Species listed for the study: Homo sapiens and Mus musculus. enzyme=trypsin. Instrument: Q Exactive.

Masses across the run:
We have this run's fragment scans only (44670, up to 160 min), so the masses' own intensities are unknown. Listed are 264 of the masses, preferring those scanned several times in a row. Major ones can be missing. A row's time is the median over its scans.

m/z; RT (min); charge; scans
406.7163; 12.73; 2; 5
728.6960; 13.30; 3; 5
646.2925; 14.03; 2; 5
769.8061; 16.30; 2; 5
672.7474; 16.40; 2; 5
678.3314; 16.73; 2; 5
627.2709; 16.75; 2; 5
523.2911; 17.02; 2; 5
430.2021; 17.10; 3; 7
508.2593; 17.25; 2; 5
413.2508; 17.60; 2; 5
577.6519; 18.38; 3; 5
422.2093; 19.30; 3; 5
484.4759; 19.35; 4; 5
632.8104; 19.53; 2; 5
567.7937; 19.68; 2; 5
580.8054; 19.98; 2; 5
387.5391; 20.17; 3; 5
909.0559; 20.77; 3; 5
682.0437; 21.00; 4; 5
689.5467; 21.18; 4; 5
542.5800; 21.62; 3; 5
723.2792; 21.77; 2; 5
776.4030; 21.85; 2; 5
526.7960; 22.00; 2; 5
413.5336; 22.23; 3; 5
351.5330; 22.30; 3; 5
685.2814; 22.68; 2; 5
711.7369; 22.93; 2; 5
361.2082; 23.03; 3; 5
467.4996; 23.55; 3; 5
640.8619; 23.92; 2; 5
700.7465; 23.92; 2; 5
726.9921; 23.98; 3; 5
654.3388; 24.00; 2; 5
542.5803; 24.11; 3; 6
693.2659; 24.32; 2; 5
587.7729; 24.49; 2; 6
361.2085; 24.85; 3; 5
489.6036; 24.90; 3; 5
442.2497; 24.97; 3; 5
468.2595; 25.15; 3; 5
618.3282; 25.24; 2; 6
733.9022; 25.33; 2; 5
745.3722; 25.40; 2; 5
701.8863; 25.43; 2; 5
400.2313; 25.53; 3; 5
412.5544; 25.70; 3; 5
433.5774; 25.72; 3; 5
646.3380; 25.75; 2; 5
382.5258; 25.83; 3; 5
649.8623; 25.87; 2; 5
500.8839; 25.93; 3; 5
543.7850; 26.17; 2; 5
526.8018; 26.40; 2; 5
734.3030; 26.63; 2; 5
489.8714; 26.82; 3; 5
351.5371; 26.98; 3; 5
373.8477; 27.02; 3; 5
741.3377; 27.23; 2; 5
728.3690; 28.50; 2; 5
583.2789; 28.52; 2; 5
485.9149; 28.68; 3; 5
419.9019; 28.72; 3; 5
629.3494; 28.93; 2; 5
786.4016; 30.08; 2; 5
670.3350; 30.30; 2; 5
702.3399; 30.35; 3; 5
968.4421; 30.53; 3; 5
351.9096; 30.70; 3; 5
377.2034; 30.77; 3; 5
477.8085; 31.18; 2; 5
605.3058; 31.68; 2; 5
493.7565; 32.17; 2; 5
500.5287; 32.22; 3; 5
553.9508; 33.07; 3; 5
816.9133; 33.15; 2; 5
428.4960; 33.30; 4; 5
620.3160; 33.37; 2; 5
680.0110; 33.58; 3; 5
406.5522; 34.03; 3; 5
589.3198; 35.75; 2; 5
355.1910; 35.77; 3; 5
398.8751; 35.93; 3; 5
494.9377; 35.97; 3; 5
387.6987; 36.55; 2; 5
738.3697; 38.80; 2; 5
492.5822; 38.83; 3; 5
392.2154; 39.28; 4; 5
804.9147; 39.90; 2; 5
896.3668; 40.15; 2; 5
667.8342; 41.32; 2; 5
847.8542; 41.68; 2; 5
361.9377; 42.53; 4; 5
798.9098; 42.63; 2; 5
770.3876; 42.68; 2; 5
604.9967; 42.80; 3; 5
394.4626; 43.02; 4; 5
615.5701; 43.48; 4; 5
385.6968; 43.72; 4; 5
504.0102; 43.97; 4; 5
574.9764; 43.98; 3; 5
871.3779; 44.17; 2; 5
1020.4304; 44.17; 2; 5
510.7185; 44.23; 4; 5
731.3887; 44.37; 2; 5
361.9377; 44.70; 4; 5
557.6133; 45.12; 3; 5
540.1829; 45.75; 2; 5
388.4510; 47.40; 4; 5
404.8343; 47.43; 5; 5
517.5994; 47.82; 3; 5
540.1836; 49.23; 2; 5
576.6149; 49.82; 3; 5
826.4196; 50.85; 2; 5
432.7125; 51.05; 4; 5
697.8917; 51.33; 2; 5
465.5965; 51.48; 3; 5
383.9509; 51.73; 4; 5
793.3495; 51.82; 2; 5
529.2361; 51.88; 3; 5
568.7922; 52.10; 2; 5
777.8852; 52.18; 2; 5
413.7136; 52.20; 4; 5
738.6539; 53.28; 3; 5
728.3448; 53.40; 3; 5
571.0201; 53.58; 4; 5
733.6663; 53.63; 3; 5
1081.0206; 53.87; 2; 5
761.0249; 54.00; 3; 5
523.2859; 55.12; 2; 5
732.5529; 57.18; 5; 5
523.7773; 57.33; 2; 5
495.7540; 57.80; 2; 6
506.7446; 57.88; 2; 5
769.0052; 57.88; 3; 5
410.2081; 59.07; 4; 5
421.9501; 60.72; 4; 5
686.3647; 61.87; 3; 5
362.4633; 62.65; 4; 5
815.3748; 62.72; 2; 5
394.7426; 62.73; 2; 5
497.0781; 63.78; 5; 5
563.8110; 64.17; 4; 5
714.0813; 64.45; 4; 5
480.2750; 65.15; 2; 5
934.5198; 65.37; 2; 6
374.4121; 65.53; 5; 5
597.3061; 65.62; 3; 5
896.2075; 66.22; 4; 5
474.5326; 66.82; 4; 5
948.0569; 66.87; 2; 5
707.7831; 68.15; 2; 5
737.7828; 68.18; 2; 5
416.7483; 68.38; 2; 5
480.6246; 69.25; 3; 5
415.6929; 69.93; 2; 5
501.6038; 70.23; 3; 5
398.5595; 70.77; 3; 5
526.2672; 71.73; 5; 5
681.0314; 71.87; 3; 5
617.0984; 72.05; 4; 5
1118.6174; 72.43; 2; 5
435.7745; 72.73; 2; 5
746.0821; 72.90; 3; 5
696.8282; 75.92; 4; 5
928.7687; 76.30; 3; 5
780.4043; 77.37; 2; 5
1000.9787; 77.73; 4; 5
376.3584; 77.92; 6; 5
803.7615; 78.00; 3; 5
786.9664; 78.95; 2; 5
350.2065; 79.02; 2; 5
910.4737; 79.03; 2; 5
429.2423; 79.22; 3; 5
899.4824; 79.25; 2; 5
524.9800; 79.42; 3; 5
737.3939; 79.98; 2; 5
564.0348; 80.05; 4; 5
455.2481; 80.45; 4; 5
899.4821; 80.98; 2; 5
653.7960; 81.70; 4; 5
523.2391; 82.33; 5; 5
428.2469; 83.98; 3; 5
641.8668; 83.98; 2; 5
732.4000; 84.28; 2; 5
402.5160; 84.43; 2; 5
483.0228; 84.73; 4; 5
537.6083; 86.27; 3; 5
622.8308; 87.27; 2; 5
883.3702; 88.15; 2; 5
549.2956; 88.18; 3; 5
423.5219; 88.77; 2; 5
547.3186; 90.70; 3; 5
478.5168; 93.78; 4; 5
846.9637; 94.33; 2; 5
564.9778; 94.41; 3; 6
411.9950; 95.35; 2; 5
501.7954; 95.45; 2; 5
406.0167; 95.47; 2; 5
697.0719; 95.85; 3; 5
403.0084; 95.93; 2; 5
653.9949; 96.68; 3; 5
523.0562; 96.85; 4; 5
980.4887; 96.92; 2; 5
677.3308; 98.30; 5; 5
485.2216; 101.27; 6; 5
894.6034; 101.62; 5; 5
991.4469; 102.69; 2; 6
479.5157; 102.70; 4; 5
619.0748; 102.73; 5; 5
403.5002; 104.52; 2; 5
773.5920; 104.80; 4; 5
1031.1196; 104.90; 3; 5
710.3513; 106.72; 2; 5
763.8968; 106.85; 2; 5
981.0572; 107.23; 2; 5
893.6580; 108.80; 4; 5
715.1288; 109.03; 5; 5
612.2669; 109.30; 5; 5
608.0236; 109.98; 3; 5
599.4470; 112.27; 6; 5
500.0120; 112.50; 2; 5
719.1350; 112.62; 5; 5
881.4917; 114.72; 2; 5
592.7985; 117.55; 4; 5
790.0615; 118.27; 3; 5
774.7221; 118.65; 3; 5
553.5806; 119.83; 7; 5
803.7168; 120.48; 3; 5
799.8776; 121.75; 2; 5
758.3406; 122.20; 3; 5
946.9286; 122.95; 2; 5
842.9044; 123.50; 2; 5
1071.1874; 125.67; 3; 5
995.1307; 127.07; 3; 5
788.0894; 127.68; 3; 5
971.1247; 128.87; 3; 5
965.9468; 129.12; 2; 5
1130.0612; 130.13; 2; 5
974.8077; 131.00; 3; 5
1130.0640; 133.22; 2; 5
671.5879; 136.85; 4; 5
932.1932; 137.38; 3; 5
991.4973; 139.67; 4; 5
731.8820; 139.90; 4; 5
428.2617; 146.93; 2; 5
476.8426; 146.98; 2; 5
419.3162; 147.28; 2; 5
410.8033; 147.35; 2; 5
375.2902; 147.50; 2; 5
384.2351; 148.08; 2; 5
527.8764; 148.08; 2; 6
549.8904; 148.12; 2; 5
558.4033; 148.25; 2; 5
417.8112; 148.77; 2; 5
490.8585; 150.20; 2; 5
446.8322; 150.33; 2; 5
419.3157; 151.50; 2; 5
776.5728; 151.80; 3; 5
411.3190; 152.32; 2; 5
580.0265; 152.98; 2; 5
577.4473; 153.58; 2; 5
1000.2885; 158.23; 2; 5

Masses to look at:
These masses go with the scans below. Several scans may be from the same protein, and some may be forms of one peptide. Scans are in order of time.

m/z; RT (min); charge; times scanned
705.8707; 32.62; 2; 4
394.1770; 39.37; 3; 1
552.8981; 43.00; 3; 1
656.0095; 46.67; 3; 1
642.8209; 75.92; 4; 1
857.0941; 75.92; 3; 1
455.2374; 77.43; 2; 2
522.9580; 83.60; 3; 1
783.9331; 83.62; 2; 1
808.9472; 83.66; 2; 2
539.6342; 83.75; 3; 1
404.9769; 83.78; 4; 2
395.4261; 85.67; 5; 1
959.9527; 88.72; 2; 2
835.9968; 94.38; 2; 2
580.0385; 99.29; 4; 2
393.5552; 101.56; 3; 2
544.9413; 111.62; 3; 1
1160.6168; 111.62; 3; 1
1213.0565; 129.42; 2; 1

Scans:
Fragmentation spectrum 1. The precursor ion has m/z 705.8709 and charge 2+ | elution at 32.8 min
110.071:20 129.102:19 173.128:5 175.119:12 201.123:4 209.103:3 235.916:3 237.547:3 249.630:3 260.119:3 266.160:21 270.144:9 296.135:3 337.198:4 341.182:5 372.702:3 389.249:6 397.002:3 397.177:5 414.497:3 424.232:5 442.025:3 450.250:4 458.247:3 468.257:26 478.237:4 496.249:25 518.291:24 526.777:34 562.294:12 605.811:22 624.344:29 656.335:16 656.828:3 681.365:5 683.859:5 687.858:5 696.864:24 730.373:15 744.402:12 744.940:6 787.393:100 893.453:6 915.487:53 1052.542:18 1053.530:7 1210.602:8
Top candidate: VTSAHKGPDETLR
Posterior probability: 99%
Ions assigned:
ion	m/z
H immonium	110.071
a2	173.128
y1	175.119
b2	201.123
int(AH)	209.103
int(HK)	266.160
b3-H2O	270.144
int(SAH)	296.135
int(AHK)	337.198
b7^2+	341.182
y3	389.249
int(SAHK)	424.232
y8^2+	458.247
a5	468.257
b5-H2O	478.237
b5	496.249
y4	518.291
y9^2+	526.777
y10^2+	562.294
y11^2+	605.811
b6	624.344
y12^2+	656.335
b7	681.365
precursor-H2O^2+	696.864
y6	730.373
y7	787.393
b9	893.453
y8	915.487
y9	1052.542
y11	1210.602

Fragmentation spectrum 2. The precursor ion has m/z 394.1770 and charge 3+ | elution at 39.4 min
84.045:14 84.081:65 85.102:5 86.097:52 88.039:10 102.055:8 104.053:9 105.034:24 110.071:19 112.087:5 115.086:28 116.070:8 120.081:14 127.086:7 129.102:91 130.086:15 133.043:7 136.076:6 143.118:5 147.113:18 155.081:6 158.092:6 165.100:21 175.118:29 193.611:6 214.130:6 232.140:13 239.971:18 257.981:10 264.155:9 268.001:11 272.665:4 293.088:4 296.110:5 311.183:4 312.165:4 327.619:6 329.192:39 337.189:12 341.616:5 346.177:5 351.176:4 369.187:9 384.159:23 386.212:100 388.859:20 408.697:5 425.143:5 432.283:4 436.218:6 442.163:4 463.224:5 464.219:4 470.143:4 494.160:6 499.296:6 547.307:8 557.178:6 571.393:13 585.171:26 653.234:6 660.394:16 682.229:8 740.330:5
Top candidate: N(deam)GDHC(cam)PLGPGR
Posterior probability: 95%
Ions assigned:
ion	m/z
L/I immonium	86.097
a1	88.039
H immonium	110.071
R-NH3 immonium	112.087
C(cam) immonium	133.043
y1-NH3	158.092
y3^2+	165.100
y1	175.118
y4^2+	193.611
y2-H2O	214.130
y2	232.140
b5^2+	293.088
y3-H2O	311.183
y3-NH3	312.165
y3	329.192
b6^2+	341.616
y4-NH3	369.187
y4	386.212
b4	425.143
int(GDHC(cam))	470.143
y5	499.296
a5	557.178
b5	585.171
b6	682.229

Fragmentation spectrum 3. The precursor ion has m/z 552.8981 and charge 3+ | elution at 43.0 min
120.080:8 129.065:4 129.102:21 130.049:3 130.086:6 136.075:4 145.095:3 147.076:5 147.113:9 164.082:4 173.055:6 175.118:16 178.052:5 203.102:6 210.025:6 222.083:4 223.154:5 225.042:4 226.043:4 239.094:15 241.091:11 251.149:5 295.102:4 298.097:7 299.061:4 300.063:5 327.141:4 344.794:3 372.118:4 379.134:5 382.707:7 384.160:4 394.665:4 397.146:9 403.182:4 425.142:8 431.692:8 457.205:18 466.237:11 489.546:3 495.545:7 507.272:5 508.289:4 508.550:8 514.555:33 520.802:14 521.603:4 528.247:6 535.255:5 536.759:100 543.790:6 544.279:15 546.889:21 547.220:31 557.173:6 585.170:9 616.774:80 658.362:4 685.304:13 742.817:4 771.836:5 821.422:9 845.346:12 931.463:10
Relative to scan 2, this peptide measures about 476.16 Da heavier. Recurring here: scan 2's b4, b5 and y1. Shifted by that mass, divided by the ion's charge: scan 2's y3^2+ to 403.182 (y6^2+ here), y4^2+ to 431.692 (y7^2+ here).
Top candidate: N(deam)GDHC(cam)PLGPGRC(cam)C(cam)R
Posterior probability: 98%
Ions assigned:
ion	m/z
b2	173.055
y1	175.118
int(HC(cam))	298.097
y6-NH3^2+	394.665
a4	397.146
y6^2+	403.182
b4	425.142
y7^2+	431.692
y11^3+	457.205
y12^3+	495.545
y13^3+	514.555
y9-NH3^2+	528.247
y9^2+	536.759
precursor-H2O^3+	546.889
precursor-NH3^3+	547.220
a5	557.173
b5	585.170
y10^2+	616.774
y11^2+	685.304
y12^2+	742.817
y7-NH3	845.346

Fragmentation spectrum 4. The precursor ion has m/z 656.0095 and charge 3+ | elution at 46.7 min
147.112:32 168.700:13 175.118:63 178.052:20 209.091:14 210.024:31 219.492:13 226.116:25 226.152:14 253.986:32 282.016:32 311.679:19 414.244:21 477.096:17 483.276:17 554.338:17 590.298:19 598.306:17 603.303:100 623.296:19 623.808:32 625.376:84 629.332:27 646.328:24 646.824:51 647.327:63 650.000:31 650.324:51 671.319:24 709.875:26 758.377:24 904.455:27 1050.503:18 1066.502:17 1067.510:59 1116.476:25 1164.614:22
Top candidate: IRNVAAPKDNEESQAAPR
Posterior probability: 90%
Ions assigned:
ion	m/z
y1	175.118
y4	414.244
b9^2+	483.276
b5	554.338
b6	625.376
y6	629.332
precursor-H2O^3+	650.000
precursor-NH3^3+	650.324
y12^2+	671.319
y7	758.377
y10	1116.476

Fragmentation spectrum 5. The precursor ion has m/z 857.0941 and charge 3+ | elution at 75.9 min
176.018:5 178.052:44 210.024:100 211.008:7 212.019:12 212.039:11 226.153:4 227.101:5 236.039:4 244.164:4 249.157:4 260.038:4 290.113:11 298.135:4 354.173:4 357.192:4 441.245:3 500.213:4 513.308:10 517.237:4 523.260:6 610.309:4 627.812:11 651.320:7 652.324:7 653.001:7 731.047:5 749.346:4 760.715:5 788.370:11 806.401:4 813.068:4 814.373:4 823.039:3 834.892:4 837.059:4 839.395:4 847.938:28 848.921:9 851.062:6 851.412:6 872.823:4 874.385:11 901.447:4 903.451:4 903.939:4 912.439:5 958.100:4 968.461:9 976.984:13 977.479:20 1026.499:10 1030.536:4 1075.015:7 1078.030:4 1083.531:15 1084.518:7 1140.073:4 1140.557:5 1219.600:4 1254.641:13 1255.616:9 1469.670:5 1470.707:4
Top candidate: MGTLNVEEPKSQPQQLHQGQYR via the M+1 peak
Posterior probability: 90%
Ions assigned:
ion	m/z
b3	290.113
int(QPQ)	354.173
b5-NH3	500.213
b5	517.237
y4	523.260
y10^2+	627.812
y5	651.320
y5 13C	652.324
y6	788.370
y21^3+	813.068
y14^2+	847.938
precursor-NH3^3+	851.062
b8	874.385
y7	901.447
y15-H2O^2+	903.451
y15-NH3^2+	903.939
y15^2+	912.439
y16-NH3^2+	968.461
y16^2+	976.984
y16^2+ 13C	977.479
y17^2+	1026.499
y18-NH3^2+	1075.015
y18^2+	1083.531
y19^2+	1140.073
y9-NH3	1140.557
y10	1254.641

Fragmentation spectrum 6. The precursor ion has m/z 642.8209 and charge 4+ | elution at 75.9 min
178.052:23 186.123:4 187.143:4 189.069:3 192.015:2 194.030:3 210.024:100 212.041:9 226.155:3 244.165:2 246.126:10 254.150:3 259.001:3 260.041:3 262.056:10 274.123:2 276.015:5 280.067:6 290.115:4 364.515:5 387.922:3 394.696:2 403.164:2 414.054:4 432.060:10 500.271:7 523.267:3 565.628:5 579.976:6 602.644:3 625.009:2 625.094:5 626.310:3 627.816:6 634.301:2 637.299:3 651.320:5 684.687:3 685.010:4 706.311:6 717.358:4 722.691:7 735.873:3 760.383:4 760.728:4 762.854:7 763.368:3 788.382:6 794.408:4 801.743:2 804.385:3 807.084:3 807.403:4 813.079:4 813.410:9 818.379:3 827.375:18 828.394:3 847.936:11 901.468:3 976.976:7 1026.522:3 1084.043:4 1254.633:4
Top candidate: MGTLNVEEPKSQPQQLHQGQYR
Posterior probability: 99%
Ions assigned:
ion	m/z
b2	189.069
b3	290.115
y6^2+	394.696
y4	523.267
y14^3+	565.628
y10^2+	627.816
y5-NH3	634.301
y5	651.320
y17^3+	684.687
y18^3+	722.691
y19^3+	760.383
y6	788.382
y21^3+	813.079
y21^3+ 13C	813.410
y14^2+	847.936
y7	901.468
y16^2+	976.976
y17^2+	1026.522
y10	1254.633

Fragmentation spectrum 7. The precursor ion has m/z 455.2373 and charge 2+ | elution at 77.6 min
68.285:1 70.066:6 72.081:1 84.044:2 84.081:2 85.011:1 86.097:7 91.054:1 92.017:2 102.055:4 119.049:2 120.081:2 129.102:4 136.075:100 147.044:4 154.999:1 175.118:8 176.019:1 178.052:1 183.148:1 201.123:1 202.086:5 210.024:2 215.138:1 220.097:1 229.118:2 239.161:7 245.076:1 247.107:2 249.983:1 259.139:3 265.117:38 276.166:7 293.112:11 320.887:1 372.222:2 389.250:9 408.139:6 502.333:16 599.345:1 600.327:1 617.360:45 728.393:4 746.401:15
Top candidate: YEDLLTR
Posterior probability: 99%
Ions assigned:
ion	m/z
E-H2O immonium	84.044
L/I immonium	86.097
E immonium	102.055
Y immonium	136.075
y1	175.118
int(DL-CO)	201.123
int(LT)	215.138
int(DL)	229.118
int(ED)	245.076
y2-NH3	259.139
a2	265.117
y2	276.166
b2	293.112
y3-NH3	372.222
y3	389.250
b3	408.139
y4	502.333
y5-H2O	599.345
y5-NH3	600.327
y5	617.360
y6-H2O	728.393
y6	746.401

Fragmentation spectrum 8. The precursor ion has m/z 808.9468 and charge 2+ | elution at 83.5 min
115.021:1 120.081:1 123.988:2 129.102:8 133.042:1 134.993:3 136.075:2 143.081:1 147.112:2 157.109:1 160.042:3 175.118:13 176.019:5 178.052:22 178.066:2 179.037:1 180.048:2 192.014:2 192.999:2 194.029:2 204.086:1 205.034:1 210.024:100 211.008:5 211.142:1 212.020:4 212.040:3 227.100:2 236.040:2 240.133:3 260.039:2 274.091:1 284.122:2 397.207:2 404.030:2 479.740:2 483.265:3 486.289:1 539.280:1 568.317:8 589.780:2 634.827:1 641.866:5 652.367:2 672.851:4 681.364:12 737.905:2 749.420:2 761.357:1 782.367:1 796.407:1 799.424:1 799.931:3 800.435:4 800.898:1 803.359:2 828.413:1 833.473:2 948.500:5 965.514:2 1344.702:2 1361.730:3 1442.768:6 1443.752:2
Top candidate: AALPEGLPEASRLHR
Posterior probability: 99%
Ions assigned:
ion	m/z
b2	143.081
y1-H2O	157.109
y1	175.118
int(PEG)	284.122
int(LPEG)	397.207
y8^2+	483.265
b6	539.280
y10^2+	568.317
b7	652.367
y12-NH3^2+	672.851
y12^2+	681.364
y13^2+	737.905
b8	749.420
precursor-H2O^2+	799.931
precursor-NH3^2+	800.435
y8-NH3	948.500
y12-NH3	1344.702
y12	1361.730
b14	1442.768

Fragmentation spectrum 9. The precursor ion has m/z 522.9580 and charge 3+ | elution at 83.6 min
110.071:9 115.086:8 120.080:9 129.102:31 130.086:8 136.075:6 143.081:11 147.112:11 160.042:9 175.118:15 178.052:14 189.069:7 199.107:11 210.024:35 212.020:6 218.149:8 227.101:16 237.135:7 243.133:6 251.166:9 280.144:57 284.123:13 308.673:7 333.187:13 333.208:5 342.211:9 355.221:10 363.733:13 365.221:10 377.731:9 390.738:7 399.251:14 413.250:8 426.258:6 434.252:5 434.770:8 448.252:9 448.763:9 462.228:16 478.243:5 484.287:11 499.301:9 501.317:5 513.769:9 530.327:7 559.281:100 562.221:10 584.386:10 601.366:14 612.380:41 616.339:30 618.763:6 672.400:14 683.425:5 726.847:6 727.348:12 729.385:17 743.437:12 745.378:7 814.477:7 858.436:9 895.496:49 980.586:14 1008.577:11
Top candidate: ISRAALPEGLPEASR
Posterior probability: 99%
Ions assigned:
ion	m/z
int(AA-CO)	115.086
int(AA)	143.081
y1	175.118
int(PE-CO)	199.107
int(PE)	227.101
y5^2+	280.144
int(PEG)	284.123
y3	333.187
b7^2+	355.221
b9^2+	448.252
y4	462.228
y9^2+	478.243
b5	499.301
y5	559.281
a6	584.386
b6	612.380
y7	729.385
b9	895.496
a10	980.586
b10	1008.577
Another precursor seems to contribute: LRVDKAAAAAAALQAK, 3+, precursor 523.31. Ions: y1 147.112, y2 218.149, b4 484.287, y5 530.327, y6 601.366, y7 672.400, y8 743.437, y9 814.477

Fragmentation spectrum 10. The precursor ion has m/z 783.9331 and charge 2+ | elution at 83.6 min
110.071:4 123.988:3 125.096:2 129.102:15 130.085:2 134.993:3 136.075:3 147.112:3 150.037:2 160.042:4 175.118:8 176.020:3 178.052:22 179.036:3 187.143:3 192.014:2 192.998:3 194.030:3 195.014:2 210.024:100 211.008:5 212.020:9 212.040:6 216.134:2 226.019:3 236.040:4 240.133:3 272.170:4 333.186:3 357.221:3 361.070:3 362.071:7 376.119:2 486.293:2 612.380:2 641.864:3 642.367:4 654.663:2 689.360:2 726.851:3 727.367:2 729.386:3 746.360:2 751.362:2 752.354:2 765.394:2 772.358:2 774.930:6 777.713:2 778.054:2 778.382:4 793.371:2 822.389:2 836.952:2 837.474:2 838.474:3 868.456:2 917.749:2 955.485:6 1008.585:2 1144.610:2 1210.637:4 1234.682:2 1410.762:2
Same neutral mass as scan 9, at another charge and at about the same time. Recurring here: scan 9's b6, b10, y1, y3 and y7.
Top candidate: ISRAALPEGLPEASR
Posterior probability: 90%
Ions assigned:
ion	m/z
y1	175.118
y3	333.186
b3	357.221
b6	612.380
y7	729.386
precursor-H2O^2+	774.930
b8	838.474
y9	955.485
b10	1008.585
y12	1210.637
b12	1234.682

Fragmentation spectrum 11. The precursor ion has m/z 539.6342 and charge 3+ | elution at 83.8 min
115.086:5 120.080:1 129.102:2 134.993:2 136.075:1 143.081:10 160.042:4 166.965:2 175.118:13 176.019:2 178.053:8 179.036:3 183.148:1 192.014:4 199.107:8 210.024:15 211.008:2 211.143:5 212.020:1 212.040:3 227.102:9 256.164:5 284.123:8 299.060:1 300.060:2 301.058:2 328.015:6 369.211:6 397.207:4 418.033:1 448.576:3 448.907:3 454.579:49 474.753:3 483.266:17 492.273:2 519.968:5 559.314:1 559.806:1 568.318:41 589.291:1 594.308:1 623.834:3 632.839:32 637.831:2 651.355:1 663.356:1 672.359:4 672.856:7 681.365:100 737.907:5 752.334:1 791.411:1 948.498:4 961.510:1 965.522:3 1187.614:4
Same neutral mass as scan 8, at another charge and at about the same time. The peaks in common include scan 8's b2, y1, y8^2+, y10^2+, y12^2+ and y13^2+.
Top candidate: AALPEGLPEASRLHR
Posterior probability: 90%
Ions assigned:
ion	m/z
a2	115.086
b2	143.081
y1	175.118
int(LP-CO)	183.148
int(PE-CO)	199.107
int(LP)	211.143
int(PE)	227.102
b3	256.164
int(PEG)	284.123
int(LPEG)	397.207
y12^3+	454.579
y8-NH3^2+	474.753
y8^2+	483.266
y13^3+	492.273
y10-H2O^2+	559.314
y10-NH3^2+	559.806
y10^2+	568.318
y11-H2O^2+	623.834
y11^2+	632.839
y12-H2O^2+	672.359
y12-NH3^2+	672.856
y12^2+	681.365
y13^2+	737.907
y8-NH3	948.498
y8	965.522

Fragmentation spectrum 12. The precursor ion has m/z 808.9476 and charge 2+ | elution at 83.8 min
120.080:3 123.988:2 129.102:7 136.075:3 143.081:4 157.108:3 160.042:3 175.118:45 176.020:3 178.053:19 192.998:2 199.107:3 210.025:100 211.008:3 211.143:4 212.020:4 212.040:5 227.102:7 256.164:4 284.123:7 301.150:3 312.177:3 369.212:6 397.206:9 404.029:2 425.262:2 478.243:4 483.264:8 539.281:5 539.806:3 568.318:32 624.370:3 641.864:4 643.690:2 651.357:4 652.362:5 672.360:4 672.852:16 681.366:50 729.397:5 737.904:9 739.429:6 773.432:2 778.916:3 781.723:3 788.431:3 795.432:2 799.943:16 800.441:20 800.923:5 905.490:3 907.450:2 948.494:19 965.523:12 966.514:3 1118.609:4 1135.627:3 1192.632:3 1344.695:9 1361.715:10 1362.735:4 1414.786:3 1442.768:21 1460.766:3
Same neutral mass as scan 11, at another charge and at about the same time. Recurring here: scan 11's b2, b3, y1, y8, y8^2+, y10^2+, y12^2+ and y13^2+.
Top candidate: AALPEGLPEASRLHR
Posterior probability: 99%
Ions assigned:
ion	m/z
b2	143.081
y1-H2O	157.108
y1	175.118
int(PE-CO)	199.107
int(LP)	211.143
int(PE)	227.102
b3	256.164
int(PEG)	284.123
y2	312.177
int(LPEG)	397.206
y3	425.262
y8^2+	483.264
b6	539.281
y9^2+	539.806
y10^2+	568.318
a7	624.370
b7	652.362
y12-H2O^2+	672.360
y12-NH3^2+	672.852
y12^2+	681.366
y13-NH3^2+	729.397
y13^2+	737.904
y6	739.429
y14^2+	773.432
precursor-H2O^2+	799.943
precursor-H2O^2+ 13C	800.441
y8-NH3	948.494
y8	965.523
y10-NH3	1118.609
y10	1135.627
b12	1192.632
y12-NH3	1344.695
y12	1361.715
b14	1442.768

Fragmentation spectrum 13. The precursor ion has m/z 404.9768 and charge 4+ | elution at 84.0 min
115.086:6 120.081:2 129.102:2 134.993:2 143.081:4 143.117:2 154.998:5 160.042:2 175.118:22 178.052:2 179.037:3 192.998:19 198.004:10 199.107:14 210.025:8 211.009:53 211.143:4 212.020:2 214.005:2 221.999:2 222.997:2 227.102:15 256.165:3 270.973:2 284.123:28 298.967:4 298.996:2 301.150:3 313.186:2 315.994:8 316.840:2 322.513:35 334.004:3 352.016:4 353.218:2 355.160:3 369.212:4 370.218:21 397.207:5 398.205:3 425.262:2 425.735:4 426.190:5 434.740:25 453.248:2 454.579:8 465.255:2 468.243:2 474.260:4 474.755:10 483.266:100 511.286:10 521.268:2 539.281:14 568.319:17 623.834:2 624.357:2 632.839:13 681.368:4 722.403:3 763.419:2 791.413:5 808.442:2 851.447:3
The same neutral mass as scan 8, in a different charge state and at about the same time. Shared peaks include scan 8's b2, b6, y1, y8^2+, y10^2+ and y12^2+.
Top candidate: AALPEGLPEASRLHR
Posterior probability: 99%
Ions assigned:
ion	m/z
a2	115.086
b2	143.081
y1	175.118
int(PE-CO)	199.107
int(LP)	211.143
int(PE)	227.102
b3	256.165
int(PEG)	284.123
y8^3+	322.513
b4	353.218
y6^2+	370.218
int(LPEG)	397.207
y3	425.262
y7-H2O^2+	425.735
y7^2+	434.740
y12^3+	454.579
y8-H2O^2+	474.260
y8-NH3^2+	474.755
y8^2+	483.266
a6	511.286
b6-H2O	521.268
b6	539.281
y10^2+	568.319
y11-H2O^2+	623.834
y11^2+	632.839
y12^2+	681.368
y6-NH3	722.403
y7-NH3	851.447

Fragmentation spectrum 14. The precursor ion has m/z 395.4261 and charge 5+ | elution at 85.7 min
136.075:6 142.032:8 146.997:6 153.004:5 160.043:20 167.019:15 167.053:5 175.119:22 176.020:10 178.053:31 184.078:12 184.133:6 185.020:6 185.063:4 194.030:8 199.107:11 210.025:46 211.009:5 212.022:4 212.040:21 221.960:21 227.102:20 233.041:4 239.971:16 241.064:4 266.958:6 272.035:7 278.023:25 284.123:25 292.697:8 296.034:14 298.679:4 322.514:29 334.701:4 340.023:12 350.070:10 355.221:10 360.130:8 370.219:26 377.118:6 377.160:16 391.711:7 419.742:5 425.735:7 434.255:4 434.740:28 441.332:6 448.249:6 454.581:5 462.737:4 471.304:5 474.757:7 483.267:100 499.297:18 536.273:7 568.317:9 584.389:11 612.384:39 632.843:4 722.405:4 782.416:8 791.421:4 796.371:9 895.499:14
Compared with scan 11, the neutral mass is about 356.21 Da heavier. Recurring here: that scan's y1, y8^2+, y10^2+, y11^2+ and y12^3+. Moved by the same mass: that scan's b2 to 499.297 (b5 here), b3 to 612.384 (b6 here).
Top candidate: ISRAALPEGLPEASRLHR
Posterior probability: 99%
Ions assigned:
ion	m/z
y1	175.119
int(PE-CO)	199.107
int(PE)	227.102
int(PEG)	284.123
y8^3+	322.514
y5^2+	334.701
b7^2+	355.221
y6^2+	370.219
b8^2+	419.742
y7-H2O^2+	425.735
y7^2+	434.740
b9^2+	448.249
y12^3+	454.581
a5	471.304
y8-NH3^2+	474.757
y8^2+	483.267
b5	499.297
y10^2+	568.317
a6	584.389
b6	612.384
y11^2+	632.843
y6-NH3	722.405
b9	895.499

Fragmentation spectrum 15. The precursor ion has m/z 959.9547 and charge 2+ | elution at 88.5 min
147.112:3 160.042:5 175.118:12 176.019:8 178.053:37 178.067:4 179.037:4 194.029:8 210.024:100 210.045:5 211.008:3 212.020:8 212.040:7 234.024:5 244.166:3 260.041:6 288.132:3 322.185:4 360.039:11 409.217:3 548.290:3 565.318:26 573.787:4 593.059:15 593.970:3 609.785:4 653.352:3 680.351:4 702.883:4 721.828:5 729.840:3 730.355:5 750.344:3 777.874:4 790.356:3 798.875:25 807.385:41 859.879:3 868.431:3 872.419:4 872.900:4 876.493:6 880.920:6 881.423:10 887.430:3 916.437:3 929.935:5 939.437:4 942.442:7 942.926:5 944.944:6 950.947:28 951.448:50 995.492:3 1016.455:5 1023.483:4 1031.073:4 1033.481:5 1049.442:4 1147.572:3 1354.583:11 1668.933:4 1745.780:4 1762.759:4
Top candidate: ASFPGPSELHSEDSRFR
Posterior probability: 99%
Ions assigned:
ion	m/z
y1	175.118
b3-H2O	288.132
y2	322.185
y4-NH3	548.290
y4	565.318
y9^2+	573.787
y5	680.351
y12-NH3^2+	721.828
y12^2+	730.355
y13-NH3^2+	750.344
b15-H2O^2+	790.356
y14-NH3^2+	798.875
y14^2+	807.385
b9-H2O	868.431
y15-NH3^2+	872.419
b16^2+	872.900
y15^2+	880.920
y15^2+ 13C	881.423
precursor-H2O^2+	950.947
precursor-NH3^2+	951.448
a10	995.492
y8-NH3	1016.455
b10	1023.483
y8	1033.481
b13	1354.583

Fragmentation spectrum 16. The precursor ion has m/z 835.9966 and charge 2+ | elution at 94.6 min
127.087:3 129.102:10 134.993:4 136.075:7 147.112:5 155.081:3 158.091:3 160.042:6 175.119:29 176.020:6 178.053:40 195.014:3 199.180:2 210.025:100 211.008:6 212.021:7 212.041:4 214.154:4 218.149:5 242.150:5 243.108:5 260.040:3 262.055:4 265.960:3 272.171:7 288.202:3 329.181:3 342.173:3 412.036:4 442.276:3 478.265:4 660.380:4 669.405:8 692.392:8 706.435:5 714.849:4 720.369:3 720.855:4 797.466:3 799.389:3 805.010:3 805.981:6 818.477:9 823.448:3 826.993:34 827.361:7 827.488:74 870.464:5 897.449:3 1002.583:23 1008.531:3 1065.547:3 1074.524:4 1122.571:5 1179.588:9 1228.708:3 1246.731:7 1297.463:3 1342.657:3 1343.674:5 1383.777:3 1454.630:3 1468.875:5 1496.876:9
Top candidate: QLSLARPQAPALHLR
Posterior probability: 99%
Ions assigned:
ion	m/z
y1-NH3	158.091
y1	175.119
a2	214.154
b2	242.150
y2	288.202
b3	329.181
b6	669.405
b13^2+	692.392
y6	706.435
precursor-H2O^2+	826.993
precursor-NH3^2+	827.488
y9	1002.583
b12-H2O	1228.708
b12	1246.731
b13	1383.777
a14	1468.875
b14	1496.876

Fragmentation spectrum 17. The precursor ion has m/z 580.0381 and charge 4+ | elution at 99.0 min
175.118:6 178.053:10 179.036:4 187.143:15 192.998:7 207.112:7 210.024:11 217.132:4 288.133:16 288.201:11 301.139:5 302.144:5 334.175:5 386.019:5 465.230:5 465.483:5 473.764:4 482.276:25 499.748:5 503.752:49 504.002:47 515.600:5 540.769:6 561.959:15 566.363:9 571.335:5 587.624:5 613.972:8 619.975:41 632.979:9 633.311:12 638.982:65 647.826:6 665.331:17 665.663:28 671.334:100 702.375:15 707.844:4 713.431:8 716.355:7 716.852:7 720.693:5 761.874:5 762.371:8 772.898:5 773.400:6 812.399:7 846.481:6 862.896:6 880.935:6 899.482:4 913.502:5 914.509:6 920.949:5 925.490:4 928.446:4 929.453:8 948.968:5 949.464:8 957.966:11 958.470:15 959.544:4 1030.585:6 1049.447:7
Compared with scan 15, the neutral mass is about 398.23 Da heavier. Shared peaks include that scan's y1. Shifted by that mass, divided by the ion's charge: scan 15's y9^2+ to 772.898 (y12^2+ here), y12^2+ to 929.453 (y15^2+ here).
Top candidate: ASFPGPSELHSEDSRFRELR
Posterior probability: 99%
Ions assigned:
ion	m/z
y1	175.118
b3-H2O	288.133
y2	288.201
y7-NH3^2+	473.764
y7^2+	482.276
y17^4+	503.752
y17^4+ 13C	504.002
y12^3+	515.600
y14^3+	587.624
y15^3+	619.975
y16^3+	638.982
y10^2+	647.826
y17^3+	671.334
y11-NH3^2+	707.844
y11^2+	716.355
y11^2+ 13C	716.852
y12^2+	772.898
y12^2+ 13C	773.400
y14^2+	880.935
y15-NH3^2+	920.949
y15^2+	929.453
y16-H2O^2+	948.968
y16-NH3^2+	949.464
y16^2+	957.966
y16^2+ 13C	958.470

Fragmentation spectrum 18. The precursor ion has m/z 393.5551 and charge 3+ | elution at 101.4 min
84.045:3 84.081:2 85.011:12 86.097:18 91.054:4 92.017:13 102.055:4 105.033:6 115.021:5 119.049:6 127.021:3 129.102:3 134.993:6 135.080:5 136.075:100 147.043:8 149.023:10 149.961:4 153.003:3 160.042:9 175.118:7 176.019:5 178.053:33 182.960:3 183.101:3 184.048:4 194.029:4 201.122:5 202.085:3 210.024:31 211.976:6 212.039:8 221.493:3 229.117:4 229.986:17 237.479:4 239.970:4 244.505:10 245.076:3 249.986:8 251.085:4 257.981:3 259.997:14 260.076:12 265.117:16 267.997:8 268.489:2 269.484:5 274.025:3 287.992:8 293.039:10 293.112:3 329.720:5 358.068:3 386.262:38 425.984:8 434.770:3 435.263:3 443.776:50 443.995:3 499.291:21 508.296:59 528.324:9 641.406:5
Top candidate: YEDLLTRLR
Posterior probability: 99%
Ions assigned:
ion	m/z
E-H2O immonium	84.045
L/I immonium	86.097
E immonium	102.055
Y immonium	136.075
y1	175.118
int(DL-CO)	201.122
int(DL)	229.117
int(ED)	245.076
a2	265.117
b2	293.112
y5^2+	329.720
y6^2+	386.262
y7-H2O^2+	434.770
y7-NH3^2+	435.263
y7^2+	443.776
y8-H2O^2+	499.291
y8^2+	508.296
y4-NH3	528.324
y5-NH3	641.406

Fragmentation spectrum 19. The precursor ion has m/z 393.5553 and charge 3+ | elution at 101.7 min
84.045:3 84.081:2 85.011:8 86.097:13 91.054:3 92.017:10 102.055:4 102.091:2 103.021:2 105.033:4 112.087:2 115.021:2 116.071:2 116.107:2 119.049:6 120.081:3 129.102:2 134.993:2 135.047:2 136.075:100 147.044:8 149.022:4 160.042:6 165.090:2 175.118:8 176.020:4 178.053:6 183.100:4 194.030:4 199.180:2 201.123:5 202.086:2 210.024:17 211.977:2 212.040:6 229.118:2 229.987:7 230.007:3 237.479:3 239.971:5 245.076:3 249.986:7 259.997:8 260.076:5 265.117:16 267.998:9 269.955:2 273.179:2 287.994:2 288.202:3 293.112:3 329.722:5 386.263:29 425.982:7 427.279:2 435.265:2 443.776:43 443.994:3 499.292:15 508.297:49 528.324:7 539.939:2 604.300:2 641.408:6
Same precursor as scan 18 and at about the same time. The peaks in common include that scan's b2, y1, y5^2+, y6^2+, y7^2+ and y8^2+.
Top candidate: YEDLLTRLR
Posterior probability: 99%
Ions assigned:
ion	m/z
E-H2O immonium	84.045
L/I immonium	86.097
E immonium	102.055
R-NH3 immonium	112.087
Y immonium	136.075
y1	175.118
int(DL-CO)	201.123
int(DL)	229.118
int(ED)	245.076
a2	265.117
y4^2+	273.179
y2	288.202
b2	293.112
y5^2+	329.722
y6^2+	386.263
y3-NH3	427.279
y7-NH3^2+	435.265
y7^2+	443.776
y8-H2O^2+	499.292
y8^2+	508.297
y4-NH3	528.324
y5-NH3	641.408

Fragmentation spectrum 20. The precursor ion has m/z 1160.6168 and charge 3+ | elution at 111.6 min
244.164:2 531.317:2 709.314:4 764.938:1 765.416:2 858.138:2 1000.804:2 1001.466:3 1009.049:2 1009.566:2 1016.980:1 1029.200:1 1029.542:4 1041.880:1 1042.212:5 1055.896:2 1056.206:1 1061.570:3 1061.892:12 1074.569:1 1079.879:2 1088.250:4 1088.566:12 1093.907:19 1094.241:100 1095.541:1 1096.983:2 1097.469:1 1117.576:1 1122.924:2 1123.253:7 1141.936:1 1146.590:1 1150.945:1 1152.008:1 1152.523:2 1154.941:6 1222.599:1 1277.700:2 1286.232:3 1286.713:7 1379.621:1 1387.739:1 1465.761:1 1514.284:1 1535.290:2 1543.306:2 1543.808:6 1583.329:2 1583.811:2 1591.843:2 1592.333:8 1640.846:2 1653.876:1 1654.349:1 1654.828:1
Top candidate: LSPPPSQSDQLLAESSSARPQLELHLRPQAAR
Posterior probability: 60%
Ions assigned:
ion	m/z
y9^2+	531.317
y13^2+	764.938
y18^2+	1009.049
y30^3+	1093.907
y31^3+	1122.924
precursor-NH3^3+	1154.941
y23-NH3^2+	1277.700
y23^2+	1286.232
y11-NH3	1286.713
y28^2+	1543.306
y28^2+ 13C	1543.808
y29-NH3^2+	1583.329
y29^2+	1591.843

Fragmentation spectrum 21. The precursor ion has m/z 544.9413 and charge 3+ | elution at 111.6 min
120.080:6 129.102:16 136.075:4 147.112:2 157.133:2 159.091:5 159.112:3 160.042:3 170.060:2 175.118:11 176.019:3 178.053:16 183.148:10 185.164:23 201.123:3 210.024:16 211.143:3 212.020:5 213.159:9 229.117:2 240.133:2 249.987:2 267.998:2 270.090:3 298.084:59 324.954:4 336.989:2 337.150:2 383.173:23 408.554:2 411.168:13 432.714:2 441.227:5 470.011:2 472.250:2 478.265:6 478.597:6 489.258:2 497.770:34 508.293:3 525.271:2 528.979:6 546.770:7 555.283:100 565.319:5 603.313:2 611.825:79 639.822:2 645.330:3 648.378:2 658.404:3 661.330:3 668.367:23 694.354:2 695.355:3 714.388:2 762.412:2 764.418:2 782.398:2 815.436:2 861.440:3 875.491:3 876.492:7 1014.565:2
Top candidate: C(pyrocam)GPLIDLC(cam)RGPHVR
Posterior probability: 70%
Ions assigned:
ion	m/z
y1	175.118
int(PL-CO)	183.148
int(ID-CO)	201.123
int(PL)	211.143
int(ID)	229.117
a3	270.090
b3	298.084
a4	383.173
b4	411.168
y7-NH3^2+	432.714
y7^2+	441.227
y12^3+	478.265
y12^3+ 13C	478.597
y8-NH3^2+	489.258
y8^2+	497.770
y4	508.293
y9-NH3^2+	546.770
y9^2+	555.283
y5	565.319
y10-NH3^2+	603.313
y10^2+	611.825
y11^2+	668.367

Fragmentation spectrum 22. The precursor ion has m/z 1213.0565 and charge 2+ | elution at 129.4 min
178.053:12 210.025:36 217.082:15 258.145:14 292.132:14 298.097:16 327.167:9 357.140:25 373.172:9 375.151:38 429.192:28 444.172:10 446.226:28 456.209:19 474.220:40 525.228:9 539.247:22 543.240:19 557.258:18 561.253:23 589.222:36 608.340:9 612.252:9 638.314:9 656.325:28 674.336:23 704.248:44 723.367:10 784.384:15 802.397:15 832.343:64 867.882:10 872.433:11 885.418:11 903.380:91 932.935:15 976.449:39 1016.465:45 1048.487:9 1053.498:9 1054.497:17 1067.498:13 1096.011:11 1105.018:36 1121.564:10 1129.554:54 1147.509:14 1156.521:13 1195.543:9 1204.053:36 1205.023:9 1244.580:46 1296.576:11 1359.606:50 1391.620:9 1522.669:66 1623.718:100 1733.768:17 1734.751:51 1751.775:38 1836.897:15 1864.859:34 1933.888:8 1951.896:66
Top candidate: TDTGVSLQTYDDLLAKDC(cam)HC(cam)I
Posterior probability: 99%
Ions assigned:
ion	m/z
b2	217.082
int(TGV)	258.145
y2	292.132
int(C(cam)H)	298.097
b4-H2O	357.140
int(DTGV)	373.172
b4	375.151
y3	429.192
a5	446.226
b5-H2O	456.209
b5	474.220
b6-H2O	543.240
b6	561.253
y4	589.222
b7-H2O	656.325
b7	674.336
y5	704.248
b8-H2O	784.384
b8	802.397
y6	832.343
y14-NH3^2+	867.882
y7	903.380
y15^2+	932.935
y16^2+	976.449
y8	1016.465
b10-H2O	1048.487
y18^2+	1054.497
b19^2+	1067.498
y19-H2O^2+	1096.011
y19^2+	1105.018
y9	1129.554
b20^2+	1147.509
precursor-H2O^2+	1204.053
y10	1244.580
b12	1296.576
y11	1359.606
b13-H2O	1391.620
y12	1522.669
y13	1623.718
y14-H2O	1733.768
y14-NH3	1734.751
y14	1751.775
b17	1836.897
y15	1864.859
y16-H2O	1933.888
y16	1951.896

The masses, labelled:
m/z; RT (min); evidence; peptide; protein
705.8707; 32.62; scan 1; VTSAHKGPDETLR; PAICS
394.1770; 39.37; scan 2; N(deam)GDHC(cam)PLGPGR; GDF15
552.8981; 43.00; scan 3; N(deam)GDHC(cam)PLGPGRC(cam)C(cam)R; GDF15
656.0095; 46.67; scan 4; IRNVAAPKDNEESQAAPR; TDRD3
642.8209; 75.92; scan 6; MGTLNVEEPKSQPQQLHQGQYR; TDRD3 (or a close relative)
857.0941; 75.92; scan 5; MGTLNVEEPKSQPQQLHQGQYR via the M+1 peak; TDRD3 (or a close relative)
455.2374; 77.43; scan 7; YEDLLTR; GDF15
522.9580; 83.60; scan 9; ISRAALPEGLPEASR; GDF15
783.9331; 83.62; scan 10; ISRAALPEGLPEASR; GDF15
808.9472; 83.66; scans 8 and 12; AALPEGLPEASRLHR; GDF15
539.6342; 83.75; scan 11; AALPEGLPEASRLHR; GDF15
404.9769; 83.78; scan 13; AALPEGLPEASRLHR; GDF15
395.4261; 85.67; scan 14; ISRAALPEGLPEASRLHR; GDF15
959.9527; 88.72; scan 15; ASFPGPSELHSEDSRFR; GDF15
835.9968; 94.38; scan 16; QLSLARPQAPALHLR; GDF15
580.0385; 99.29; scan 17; ASFPGPSELHSEDSRFRELR; GDF15
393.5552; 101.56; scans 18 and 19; YEDLLTRLR; GDF15
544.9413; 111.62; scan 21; C(pyrocam)GPLIDLC(cam)RGPHVR (uncertain); TARS1, if the peptide is right
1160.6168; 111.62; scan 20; LSPPPSQSDQLLAESSSARPQLELHLRPQAAR (uncertain); GDF15, if the peptide is right
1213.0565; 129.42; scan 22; TDTGVSLQTYDDLLAKDC(cam)HC(cam)I; GDF15

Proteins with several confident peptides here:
- Scans 2, 3, 7, 8, 9, 10, 11, 12, 13, 14, 15, 16, 17, 18, 19 and 22: 11 peptides of Growth/differentiation factor 15 (GDF15, Q99988). These scans cover residues 38-57, 60-68, 105-122, 144-158, 199-212 and 288-308 of its 308 residues. Scan 20 may belong here too.
- Scans 4, 5 and 6: 2 peptides of Isoform 3 of Tudor domain-containing protein 3 (TDRD3, Q9H7E2-3). These scans cover residues 76-93 and 374-395 of its 744 residues. 1 of the peptides could also come from a close relative.